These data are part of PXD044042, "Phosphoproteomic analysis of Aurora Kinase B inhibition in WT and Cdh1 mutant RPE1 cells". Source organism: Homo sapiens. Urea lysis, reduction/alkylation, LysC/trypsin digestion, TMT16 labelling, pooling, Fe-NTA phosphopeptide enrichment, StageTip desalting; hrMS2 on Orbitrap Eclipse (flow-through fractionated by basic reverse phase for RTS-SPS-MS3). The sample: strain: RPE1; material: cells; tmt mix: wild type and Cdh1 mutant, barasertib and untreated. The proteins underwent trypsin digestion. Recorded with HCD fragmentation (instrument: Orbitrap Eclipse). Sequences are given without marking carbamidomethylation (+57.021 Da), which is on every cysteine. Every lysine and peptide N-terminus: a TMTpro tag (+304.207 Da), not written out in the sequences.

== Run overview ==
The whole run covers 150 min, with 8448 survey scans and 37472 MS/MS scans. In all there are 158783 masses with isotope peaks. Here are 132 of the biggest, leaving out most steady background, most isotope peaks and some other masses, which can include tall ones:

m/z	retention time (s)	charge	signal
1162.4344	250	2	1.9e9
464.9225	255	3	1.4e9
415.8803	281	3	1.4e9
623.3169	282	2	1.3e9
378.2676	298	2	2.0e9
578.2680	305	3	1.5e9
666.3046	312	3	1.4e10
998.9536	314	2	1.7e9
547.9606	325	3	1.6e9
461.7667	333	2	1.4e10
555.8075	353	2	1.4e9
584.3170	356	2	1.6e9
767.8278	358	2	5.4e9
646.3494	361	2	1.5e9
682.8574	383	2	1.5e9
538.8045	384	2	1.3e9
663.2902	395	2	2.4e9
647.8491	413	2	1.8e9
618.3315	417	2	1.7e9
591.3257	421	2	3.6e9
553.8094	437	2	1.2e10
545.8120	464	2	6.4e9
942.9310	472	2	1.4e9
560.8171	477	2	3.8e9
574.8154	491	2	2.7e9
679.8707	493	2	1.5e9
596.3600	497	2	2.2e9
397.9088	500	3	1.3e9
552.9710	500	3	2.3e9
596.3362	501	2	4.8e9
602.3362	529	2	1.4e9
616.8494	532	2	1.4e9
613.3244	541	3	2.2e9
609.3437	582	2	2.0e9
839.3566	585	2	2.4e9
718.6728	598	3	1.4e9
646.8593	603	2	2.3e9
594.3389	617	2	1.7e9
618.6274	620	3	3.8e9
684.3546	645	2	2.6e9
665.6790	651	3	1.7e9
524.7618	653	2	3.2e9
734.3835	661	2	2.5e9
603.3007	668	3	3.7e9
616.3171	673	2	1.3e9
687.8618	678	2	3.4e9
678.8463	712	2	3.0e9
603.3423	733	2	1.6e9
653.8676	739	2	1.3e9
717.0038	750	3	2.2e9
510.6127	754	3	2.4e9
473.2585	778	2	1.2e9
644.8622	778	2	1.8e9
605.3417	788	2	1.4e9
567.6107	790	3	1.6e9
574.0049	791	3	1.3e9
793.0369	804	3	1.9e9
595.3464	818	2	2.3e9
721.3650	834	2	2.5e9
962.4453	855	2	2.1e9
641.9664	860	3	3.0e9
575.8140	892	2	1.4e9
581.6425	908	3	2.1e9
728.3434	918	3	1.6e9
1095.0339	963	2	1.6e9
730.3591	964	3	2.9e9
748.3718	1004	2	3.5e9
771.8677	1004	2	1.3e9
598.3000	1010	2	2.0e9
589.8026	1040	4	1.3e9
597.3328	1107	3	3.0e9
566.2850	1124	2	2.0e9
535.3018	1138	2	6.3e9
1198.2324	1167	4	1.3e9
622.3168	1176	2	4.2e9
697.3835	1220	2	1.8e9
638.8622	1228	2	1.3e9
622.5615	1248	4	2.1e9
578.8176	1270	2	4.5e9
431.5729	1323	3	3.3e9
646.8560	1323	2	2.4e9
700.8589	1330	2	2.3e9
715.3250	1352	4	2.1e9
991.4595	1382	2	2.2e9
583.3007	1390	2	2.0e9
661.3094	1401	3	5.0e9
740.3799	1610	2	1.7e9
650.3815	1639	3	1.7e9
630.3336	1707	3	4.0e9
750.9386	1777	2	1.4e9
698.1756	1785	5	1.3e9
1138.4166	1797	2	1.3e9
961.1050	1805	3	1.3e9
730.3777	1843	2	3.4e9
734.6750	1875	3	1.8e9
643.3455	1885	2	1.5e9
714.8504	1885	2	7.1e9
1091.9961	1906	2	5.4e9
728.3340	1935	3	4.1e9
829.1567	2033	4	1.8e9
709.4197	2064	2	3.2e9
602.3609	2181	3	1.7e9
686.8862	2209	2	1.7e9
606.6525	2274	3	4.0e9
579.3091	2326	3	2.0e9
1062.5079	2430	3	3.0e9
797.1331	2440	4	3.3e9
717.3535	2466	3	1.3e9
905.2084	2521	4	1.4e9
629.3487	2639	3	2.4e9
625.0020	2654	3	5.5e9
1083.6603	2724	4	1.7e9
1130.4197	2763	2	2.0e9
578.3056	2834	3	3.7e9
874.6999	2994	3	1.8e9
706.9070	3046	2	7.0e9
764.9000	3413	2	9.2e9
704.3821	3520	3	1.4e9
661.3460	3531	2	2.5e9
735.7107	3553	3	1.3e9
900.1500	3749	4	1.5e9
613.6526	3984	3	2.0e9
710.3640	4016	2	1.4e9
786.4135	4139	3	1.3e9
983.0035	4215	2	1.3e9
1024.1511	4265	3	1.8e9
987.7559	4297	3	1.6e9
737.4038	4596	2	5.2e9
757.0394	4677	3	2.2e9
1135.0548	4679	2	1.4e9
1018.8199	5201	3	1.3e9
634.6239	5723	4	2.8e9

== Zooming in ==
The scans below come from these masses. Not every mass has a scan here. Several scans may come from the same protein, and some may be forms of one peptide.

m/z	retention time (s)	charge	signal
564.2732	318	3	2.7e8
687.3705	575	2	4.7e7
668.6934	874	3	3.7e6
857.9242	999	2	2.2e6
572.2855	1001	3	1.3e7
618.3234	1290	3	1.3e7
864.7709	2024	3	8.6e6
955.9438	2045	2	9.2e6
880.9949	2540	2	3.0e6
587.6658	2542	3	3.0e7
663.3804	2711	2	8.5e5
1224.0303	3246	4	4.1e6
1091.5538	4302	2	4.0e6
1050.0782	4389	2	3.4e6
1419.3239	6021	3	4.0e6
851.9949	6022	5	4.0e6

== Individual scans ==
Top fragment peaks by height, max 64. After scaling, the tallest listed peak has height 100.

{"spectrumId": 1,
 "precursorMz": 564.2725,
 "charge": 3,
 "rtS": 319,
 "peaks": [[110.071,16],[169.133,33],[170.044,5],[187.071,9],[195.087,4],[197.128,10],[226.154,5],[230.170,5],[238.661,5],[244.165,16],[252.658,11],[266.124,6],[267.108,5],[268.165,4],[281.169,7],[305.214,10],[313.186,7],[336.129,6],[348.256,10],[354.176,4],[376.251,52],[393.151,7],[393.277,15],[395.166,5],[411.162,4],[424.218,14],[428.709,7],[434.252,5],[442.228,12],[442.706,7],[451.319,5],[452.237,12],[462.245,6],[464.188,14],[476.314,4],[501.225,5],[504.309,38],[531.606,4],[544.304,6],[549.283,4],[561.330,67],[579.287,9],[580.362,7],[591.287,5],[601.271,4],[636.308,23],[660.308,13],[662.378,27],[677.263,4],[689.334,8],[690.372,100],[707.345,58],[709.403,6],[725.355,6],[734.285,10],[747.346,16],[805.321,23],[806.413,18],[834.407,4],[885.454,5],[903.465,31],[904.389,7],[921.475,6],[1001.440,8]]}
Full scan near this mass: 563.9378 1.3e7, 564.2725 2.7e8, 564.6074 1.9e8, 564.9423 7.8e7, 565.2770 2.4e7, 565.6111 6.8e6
Likeliest peptide: M[Oxidation]S[Phospho]DAQGSYK [85%]
Peaks accounted for:
  305.214 tag ion
  451.319 y1
  531.606 precursor-H3PO4(3+)
  636.308 b3-H3PO4
  707.345 b4-H3PO4
  734.285 b3
  805.321 b4

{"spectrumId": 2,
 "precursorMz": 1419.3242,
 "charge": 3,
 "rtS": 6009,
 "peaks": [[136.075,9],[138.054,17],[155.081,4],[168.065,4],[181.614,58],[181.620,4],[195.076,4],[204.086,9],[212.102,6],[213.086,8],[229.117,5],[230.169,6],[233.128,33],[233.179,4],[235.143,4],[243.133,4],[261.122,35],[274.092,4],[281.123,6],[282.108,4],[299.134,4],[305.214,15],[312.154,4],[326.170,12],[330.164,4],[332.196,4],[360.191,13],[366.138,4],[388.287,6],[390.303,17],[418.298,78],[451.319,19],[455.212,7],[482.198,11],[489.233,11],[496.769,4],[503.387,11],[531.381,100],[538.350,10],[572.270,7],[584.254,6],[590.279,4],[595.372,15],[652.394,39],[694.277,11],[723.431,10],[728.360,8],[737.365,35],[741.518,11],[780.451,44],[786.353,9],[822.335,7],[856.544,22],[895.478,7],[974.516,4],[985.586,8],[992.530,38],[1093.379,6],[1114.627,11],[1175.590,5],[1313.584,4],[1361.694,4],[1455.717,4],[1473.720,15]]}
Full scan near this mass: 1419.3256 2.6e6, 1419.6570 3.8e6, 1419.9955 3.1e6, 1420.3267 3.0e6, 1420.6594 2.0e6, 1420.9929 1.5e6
Likeliest peptide: LIPLDEECSM[Oxidation]DETPYVETLEPGGSGGS[Phospho]PDGAGGSK [95%]
Peaks accounted for:
  136.075 Y immonium
  155.081 internal PG
  212.102 internal PGG
  213.086 internal PD
  229.117 internal LD
  233.128 internal PY-CO
  243.133 internal LE
  261.122 internal PY
  299.134 internal PGGS
  305.214 tag ion
  312.154 internal VET-H2O
  326.170 internal PLD
  330.164 internal VET
  360.191 internal PYV
  390.303 a1
  418.298 b1
  451.319 y1
  455.212 internal PLDE
  489.233 internal PYVE
  496.769 y8(2+)
  503.387 a2
  531.381 b2
  538.350 y2
  584.254 internal PLDEE
  590.279 internal PYVET
  595.372 y3
  652.394 y4
  723.431 y5
  737.365 y15-H3PO4(2+)
  741.518 b4
  780.451 y6
  786.353 y15(2+)
  856.544 b5
  895.478 y7
  974.516 y8-H2O
  985.586 b6
  992.530 y8
  1114.627 b7
  1175.590 y11-H3PO4
  1361.694 b9
  1473.720 y15-H3PO4

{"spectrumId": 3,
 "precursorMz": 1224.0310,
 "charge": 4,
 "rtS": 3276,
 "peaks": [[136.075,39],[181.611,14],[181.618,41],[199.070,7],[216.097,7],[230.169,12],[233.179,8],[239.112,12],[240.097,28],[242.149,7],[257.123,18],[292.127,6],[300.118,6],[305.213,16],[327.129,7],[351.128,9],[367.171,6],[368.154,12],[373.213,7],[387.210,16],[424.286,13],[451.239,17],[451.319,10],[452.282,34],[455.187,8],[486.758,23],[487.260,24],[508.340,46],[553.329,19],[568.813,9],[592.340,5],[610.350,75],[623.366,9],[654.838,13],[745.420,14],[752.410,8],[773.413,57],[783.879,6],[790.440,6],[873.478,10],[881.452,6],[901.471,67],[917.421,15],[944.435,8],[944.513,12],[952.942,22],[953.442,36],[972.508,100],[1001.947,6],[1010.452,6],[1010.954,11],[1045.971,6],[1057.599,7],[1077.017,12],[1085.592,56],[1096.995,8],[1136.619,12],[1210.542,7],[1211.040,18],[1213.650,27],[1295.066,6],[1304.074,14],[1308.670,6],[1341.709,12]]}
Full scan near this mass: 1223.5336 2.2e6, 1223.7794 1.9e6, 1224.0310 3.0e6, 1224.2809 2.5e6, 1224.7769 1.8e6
Likeliest peptide: FTGYQAIQQQS[Phospho]SSETEGEGGNTADAS[Phospho]SEEEGDRVEEDGK isolated at M+2 [5%]; FTGYQAIQQQS[Phospho]SSETEGEGGNTADASS[Phospho]EEEGDRVEEDGK isolated at M+2 [5%]; FTGYQAIQQQS[Phospho]S[Phospho]SETEGEGGNTADASSEEEGDRVEEDGK isolated at M+2 [5%]; FTGYQAIQQQS[Phospho]SS[Phospho]ETEGEGGNTADASSEEEGDRVEEDGK isolated at M+2 [5%]
Localization is not certain.
Peaks accounted for (best match):
  136.075 Y immonium
  216.097 internal NT
  242.149 internal IQ
  257.123 internal QQ
  292.127 internal YQ
  305.213 tag ion
  424.286 a1
  451.319 y1
  452.282 b1
  508.340 y2
  553.329 b2
  568.813 y7(2+)
  592.340 b3-H2O
  610.350 b3
  623.366 y3
  654.838 y9(2+)
  745.420 a4
  752.410 y4
  773.413 b4
  783.879 y11(2+)
  873.478 a5
  881.452 y5
  901.471 b5
  944.513 a6
  972.508 b6
  1057.599 a7
  1085.592 b7
  1136.619 y7
  1213.650 b8
  1308.670 y9
  1341.709 b9

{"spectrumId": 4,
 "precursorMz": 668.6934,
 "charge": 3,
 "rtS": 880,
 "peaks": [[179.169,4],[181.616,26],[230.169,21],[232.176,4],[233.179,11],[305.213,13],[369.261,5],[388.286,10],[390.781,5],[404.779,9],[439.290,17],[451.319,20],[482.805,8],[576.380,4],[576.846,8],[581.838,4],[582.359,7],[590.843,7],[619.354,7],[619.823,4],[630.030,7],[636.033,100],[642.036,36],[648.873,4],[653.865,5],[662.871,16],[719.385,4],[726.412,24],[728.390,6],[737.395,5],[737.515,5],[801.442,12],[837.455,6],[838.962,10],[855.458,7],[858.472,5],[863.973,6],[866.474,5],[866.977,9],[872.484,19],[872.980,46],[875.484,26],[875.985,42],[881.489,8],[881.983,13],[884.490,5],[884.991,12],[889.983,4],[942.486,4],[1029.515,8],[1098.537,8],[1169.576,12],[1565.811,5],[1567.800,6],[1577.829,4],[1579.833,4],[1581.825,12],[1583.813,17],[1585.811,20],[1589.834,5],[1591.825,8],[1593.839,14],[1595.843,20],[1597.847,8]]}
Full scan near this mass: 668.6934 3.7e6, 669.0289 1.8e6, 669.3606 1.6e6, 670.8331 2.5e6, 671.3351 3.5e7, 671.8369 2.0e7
Likeliest peptide: KAS[Phospho]SSEGSMK [98%]
Peaks accounted for:
  305.213 tag ion
  369.261 b1(2+)
  404.779 b2(2+)
  439.290 b3-H3PO4(2+)
  451.319 y1
  482.805 b4-H3PO4(2+)
  582.359 y2
  590.843 b6-H3PO4(2+)
  619.354 b7-H3PO4(2+)
  636.033 precursor-H3PO4(3+)
  662.871 b8-H3PO4(2+)
  726.412 y4
  728.390 b9-H3PO4(2+)
  737.515 b1
  855.458 y5
  942.486 y6
  1029.515 y7
  1098.537 y8-H3PO4
  1169.576 y9-H3PO4

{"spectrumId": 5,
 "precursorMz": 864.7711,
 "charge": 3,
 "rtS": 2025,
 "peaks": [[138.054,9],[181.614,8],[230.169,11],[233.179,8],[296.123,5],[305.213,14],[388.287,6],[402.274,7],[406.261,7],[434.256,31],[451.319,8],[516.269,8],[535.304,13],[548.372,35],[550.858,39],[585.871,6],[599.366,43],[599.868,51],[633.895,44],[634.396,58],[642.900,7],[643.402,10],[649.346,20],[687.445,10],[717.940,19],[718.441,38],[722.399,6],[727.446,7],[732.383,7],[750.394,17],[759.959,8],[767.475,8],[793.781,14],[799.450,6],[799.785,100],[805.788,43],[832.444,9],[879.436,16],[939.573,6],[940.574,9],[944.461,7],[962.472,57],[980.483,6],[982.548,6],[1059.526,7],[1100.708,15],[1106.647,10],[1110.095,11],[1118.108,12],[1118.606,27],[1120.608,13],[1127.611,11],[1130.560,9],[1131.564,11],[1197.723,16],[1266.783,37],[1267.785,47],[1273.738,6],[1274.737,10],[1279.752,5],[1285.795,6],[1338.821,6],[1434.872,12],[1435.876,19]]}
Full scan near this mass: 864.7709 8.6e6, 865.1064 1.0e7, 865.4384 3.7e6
Likeliest peptide: ETNTET[Phospho]PAPS[Phospho]PTVVRPK [99%]
Peaks accounted for:
  305.213 tag ion
  402.274 y4(2+)
  406.261 a1
  434.256 b1
  451.319 y1
  535.304 b2
  548.372 y2
  550.858 y7(2+)
  633.895 y9-H3PO4(2+)
  634.396 y9-H3PO4(2+) iso1
  649.346 b3
  687.445 y3-NH3
  717.940 y11-H3PO4(2+)
  722.399 a4
  732.383 b4-H2O
  750.394 b4
  879.436 b5
  962.472 b6-H3PO4
  1059.526 b7-H3PO4
  1100.708 y7
  1130.560 b8-H3PO4
  1131.564 b8-H3PO4 iso1
  1266.783 y9-H3PO4
  1267.785 y9-H3PO4 iso1
  1434.872 y11-H3PO4
  1435.876 y11-H3PO4 iso1

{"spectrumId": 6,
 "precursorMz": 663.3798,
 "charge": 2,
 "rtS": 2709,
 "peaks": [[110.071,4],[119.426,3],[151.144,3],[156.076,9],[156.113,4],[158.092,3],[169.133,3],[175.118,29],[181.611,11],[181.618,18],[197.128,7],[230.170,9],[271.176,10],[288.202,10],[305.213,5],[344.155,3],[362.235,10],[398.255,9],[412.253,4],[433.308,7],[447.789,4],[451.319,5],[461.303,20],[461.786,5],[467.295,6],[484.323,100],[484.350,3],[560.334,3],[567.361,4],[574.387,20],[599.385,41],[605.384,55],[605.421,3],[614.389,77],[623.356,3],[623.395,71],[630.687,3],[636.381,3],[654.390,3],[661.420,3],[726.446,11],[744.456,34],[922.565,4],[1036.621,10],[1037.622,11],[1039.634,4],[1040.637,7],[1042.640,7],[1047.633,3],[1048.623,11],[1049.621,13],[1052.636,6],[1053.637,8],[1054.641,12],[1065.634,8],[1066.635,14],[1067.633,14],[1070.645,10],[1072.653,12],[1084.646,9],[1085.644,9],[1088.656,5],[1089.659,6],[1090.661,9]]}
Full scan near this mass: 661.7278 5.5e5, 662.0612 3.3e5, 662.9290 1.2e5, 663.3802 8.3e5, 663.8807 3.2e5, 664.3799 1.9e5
Likeliest peptide: GVIST[Phospho]PVIR [99%]
Peaks accounted for:
  158.092 y1-NH3
  169.133 internal PV-CO
  175.118 y1
  197.128 internal PV
  271.176 y2-NH3
  288.202 y2
  305.213 tag ion
  362.235 b1
  433.308 a2
  461.303 b2
  467.295 y4-NH3
  484.323 y4
  567.361 y5-H3PO4
  574.387 b3
  614.389 precursor-H3PO4(2+)
  654.390 y6-H3PO4
  661.420 b4
  744.456 b5-H3PO4

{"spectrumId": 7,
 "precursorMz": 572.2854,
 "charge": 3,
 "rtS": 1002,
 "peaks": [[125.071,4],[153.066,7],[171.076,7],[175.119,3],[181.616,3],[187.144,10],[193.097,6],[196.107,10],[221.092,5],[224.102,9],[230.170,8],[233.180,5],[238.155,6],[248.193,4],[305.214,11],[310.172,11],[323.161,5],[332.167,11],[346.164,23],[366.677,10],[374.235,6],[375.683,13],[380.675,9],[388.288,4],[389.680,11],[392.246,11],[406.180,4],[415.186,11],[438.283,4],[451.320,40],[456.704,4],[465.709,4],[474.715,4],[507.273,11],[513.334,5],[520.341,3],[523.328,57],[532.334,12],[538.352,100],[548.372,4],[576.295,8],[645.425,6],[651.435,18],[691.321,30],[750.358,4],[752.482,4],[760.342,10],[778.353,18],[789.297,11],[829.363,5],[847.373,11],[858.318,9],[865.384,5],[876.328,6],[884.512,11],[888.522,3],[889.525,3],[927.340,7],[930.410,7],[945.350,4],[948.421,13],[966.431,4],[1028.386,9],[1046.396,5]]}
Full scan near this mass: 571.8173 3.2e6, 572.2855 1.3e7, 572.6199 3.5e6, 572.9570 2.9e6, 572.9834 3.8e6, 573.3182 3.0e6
Likeliest peptide: SDS[Phospho]DSSTLSK [98%]
Peaks accounted for:
  305.214 tag ion
  392.246 b1
  451.320 y1
  507.273 b2
  520.341 y2-H2O
  538.352 y2
  576.295 b3-H3PO4
  651.435 y3
  691.321 b4-H3PO4
  752.482 y4
  778.353 b5-H3PO4
  789.297 b4
  858.318 b5-H2O
  865.384 b6-H3PO4
  876.328 b5
  945.350 b6-H2O
  966.431 b7-H3PO4
  1046.396 b7-H2O

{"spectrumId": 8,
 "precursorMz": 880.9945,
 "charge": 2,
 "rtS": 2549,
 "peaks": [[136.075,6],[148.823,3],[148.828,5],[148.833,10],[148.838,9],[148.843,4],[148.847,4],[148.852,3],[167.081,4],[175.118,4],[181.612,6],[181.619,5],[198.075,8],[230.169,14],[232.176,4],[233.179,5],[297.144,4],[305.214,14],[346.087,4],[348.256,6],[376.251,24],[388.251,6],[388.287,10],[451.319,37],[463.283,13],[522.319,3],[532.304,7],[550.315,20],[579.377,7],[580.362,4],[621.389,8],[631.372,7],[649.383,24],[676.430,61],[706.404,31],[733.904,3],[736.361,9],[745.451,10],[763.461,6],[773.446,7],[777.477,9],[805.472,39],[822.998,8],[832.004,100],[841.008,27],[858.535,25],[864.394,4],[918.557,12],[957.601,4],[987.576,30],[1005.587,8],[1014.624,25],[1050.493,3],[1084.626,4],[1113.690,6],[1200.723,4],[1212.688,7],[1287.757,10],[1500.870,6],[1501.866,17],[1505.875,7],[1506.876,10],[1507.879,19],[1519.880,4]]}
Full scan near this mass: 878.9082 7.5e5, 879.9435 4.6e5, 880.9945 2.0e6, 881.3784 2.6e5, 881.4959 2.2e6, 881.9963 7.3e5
Likeliest peptide: ASSVGVLS[Phospho]PQK [99%]
Peaks accounted for:
  305.214 tag ion
  348.256 a1
  376.251 b1
  451.319 y1
  463.283 b2
  522.319 a3
  532.304 b3-H2O
  550.315 b3
  579.377 y2
  621.389 a4
  631.372 b4-H2O
  649.383 b4
  676.430 y3
  706.404 b5
  745.451 y4-H3PO4
  777.477 a6
  805.472 b6
  832.004 precursor-H3PO4(2+)
  858.535 y5-H3PO4
  918.557 b7
  957.601 y6-H3PO4
  987.576 b8-H3PO4
  1014.624 y7-H3PO4
  1084.626 b9-H3PO4
  1113.690 y8-H3PO4
  1200.723 y9-H3PO4
  1212.688 b10-H3PO4
  1287.757 y10-H3PO4

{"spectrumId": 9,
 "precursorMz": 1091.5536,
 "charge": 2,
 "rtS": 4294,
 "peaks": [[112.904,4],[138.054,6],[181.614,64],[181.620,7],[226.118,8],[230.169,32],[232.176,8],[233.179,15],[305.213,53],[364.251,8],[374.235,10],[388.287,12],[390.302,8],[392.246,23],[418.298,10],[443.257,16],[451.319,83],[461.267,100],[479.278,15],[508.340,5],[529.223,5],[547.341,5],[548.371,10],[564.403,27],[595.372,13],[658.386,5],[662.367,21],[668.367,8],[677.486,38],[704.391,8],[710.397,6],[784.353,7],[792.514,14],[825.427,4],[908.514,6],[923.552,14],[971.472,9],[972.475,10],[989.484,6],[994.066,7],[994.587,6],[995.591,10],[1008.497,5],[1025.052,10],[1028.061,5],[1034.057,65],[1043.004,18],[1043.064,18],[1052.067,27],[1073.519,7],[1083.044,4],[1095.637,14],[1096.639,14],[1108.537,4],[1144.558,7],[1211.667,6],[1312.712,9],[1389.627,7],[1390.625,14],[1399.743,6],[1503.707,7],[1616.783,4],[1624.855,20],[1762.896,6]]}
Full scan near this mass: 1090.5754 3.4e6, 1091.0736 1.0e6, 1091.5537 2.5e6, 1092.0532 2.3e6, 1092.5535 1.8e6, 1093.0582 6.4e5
Likeliest peptide: SSPQS[Phospho]TDTAMDLLK [65%]; SSPQST[Phospho]DTAMDLLK [20%]; SS[Phospho]PQSTDTAMDLLK [10%]
Localization is not certain.
Peaks accounted for (best match):
  305.213 tag ion
  364.251 a1
  392.246 b1
  451.319 y1
  461.267 b2-H2O
  479.278 b2
  564.403 y2
  677.486 y3
  704.391 b4
  792.514 y4
  923.552 y5
  989.484 b7-H3PO4
  994.587 y6
  1083.044 precursor-NH3(2+)
  1095.637 y7
  1096.639 y7 iso1

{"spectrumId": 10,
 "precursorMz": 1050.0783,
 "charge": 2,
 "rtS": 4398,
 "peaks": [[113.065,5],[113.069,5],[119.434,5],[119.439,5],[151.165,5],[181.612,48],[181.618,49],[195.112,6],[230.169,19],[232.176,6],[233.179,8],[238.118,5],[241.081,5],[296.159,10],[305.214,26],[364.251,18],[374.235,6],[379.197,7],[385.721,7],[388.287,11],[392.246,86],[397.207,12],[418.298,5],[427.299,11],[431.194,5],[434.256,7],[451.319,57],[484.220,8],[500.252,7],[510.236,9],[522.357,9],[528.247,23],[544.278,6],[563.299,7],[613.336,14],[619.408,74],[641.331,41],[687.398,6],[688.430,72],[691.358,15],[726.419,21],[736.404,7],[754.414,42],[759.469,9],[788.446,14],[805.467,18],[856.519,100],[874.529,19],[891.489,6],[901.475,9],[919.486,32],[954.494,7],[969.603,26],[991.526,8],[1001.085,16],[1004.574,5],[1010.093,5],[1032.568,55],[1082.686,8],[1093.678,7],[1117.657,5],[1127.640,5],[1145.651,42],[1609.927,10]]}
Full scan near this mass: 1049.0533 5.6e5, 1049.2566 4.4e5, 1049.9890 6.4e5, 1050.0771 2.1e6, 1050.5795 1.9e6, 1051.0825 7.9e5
Likeliest peptide: SPPTTMLLPAS[Phospho]PAK [99%]
Peaks accounted for:
  195.112 internal PP
  296.159 internal PPT
  305.214 tag ion
  364.251 a1
  392.246 b1
  397.207 internal PPTT
  431.194 internal PTTM
  451.319 y1
  522.357 y2
  528.247 internal PPTTM
  544.278 internal PTTML
  619.408 y3
  641.331 internal PPTTML
  687.398 b4
  688.430 y4-H3PO4
  759.469 y5-H3PO4
  788.446 b5
  805.467 y13-H3PO4(2+)
  856.519 y6-H3PO4
  891.489 a6
  901.475 b6-H2O
  919.486 b6
  954.494 y6
  969.603 y7-H3PO4
  1001.085 precursor-H3PO4(2+)
  1004.574 a7
  1032.568 b7
  1082.686 y8-H3PO4
  1117.657 a8
  1127.640 b8-H2O
  1145.651 b8
  1609.927 y13-H3PO4

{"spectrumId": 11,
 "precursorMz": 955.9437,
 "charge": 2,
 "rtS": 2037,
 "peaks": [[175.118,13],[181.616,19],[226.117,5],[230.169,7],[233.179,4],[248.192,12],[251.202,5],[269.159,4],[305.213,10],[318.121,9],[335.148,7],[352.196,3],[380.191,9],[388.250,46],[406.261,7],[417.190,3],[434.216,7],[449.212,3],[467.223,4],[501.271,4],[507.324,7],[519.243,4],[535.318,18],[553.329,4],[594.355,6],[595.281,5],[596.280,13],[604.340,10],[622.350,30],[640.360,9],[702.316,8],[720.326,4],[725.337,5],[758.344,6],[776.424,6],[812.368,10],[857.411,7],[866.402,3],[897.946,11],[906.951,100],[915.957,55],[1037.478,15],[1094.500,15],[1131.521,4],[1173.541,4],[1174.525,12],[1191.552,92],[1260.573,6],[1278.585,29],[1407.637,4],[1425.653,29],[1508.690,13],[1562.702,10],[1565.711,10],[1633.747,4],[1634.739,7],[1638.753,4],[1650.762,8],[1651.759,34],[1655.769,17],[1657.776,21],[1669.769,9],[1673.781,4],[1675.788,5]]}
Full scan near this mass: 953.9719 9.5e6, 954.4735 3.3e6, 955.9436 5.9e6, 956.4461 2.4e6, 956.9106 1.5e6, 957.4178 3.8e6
Likeliest peptide: T[Phospho]FSPGPQSQYVCR [95%]; TFS[Phospho]PGPQSQYVCR [5%]
Localization is not certain.
Peaks accounted for (best match):
  175.118 y1
  226.117 internal PQ
  305.213 tag ion
  318.121 y2-NH3
  335.148 y2
  380.191 internal PGPQ
  417.190 y3-NH3
  434.216 y3
  467.223 internal PGPQS
  519.243 y8(2+)
  535.318 b2-H3PO4
  595.281 internal PGPQSQ
  596.280 y10(2+)
  622.350 b3-H3PO4
  702.316 b3-H2O
  720.326 b3
  725.337 y5
  776.424 b5-H3PO4
  812.368 y6
  906.951 precursor-H3PO4(2+)
  1037.478 y8
  1094.500 y9
  1173.541 y10-H2O
  1174.525 y10-NH3
  1191.552 y10
  1260.573 y11-H2O
  1278.585 y11
  1407.637 y12-H2O
  1425.653 y12

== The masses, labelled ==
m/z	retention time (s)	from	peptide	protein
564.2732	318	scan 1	M[Oxidation]S[Phospho]DAQGSYK	WWC1
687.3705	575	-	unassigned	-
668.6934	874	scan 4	KAS[Phospho]SSEGSMK	HMGXB4
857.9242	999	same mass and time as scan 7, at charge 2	SDS[Phospho]DSSTLSK	WWC1
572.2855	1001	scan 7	SDS[Phospho]DSSTLSK	WWC1
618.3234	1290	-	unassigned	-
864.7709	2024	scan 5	ETNTET[Phospho]PAPS[Phospho]PTVVRPK	WWC1
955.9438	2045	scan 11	T[Phospho]FSPGPQSQYVCR (site uncertain)	WWC1
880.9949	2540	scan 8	ASSVGVLS[Phospho]PQK	HMGXB4
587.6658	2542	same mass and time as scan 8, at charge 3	ASSVGVLS[Phospho]PQK	HMGXB4
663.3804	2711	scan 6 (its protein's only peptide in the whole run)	GVIST[Phospho]PVIR	FAM120A (rests on one peptide)
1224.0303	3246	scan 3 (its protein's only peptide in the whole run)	FTGYQAIQQQS[Phospho]SSETEGEGGNTADAS[Phospho]SEEEGDRVEEDGK isolated at M+2 (only a guess)	HDGFL3, if the peptide is right (rests on one peptide)
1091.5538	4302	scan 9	SSPQS[Phospho]TDTAMDLLK (site uncertain)	HMGXB4
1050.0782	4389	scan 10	SPPTTMLLPAS[Phospho]PAK	HMGXB4
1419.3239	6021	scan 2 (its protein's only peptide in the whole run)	LIPLDEECSM[Oxidation]DETPYVETLEPGGSGGS[Phospho]PDGAGGSK	PPP1R10 (rests on one peptide)
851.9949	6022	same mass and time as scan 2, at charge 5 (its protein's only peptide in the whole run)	LIPLDEECSM[Oxidation]DETPYVETLEPGGSGGS[Phospho]PDGAGGSK	PPP1R10 (rests on one peptide)

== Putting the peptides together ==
- Scans 1, 5, 7 and 11: 4 peptides of Protein KIBRA (WWC1, Q8IX03). These scans cover residues 202-210, 890-906, 929-941 and 945-954 of its 1113 residues.
- Scans 4, 8, 9 and 10: 4 peptides of HMG domain-containing protein 4 (HMGXB4, Q9UGU5). These scans cover residues 101-114, 478-487, 490-500 and 502-515 of its 601 residues.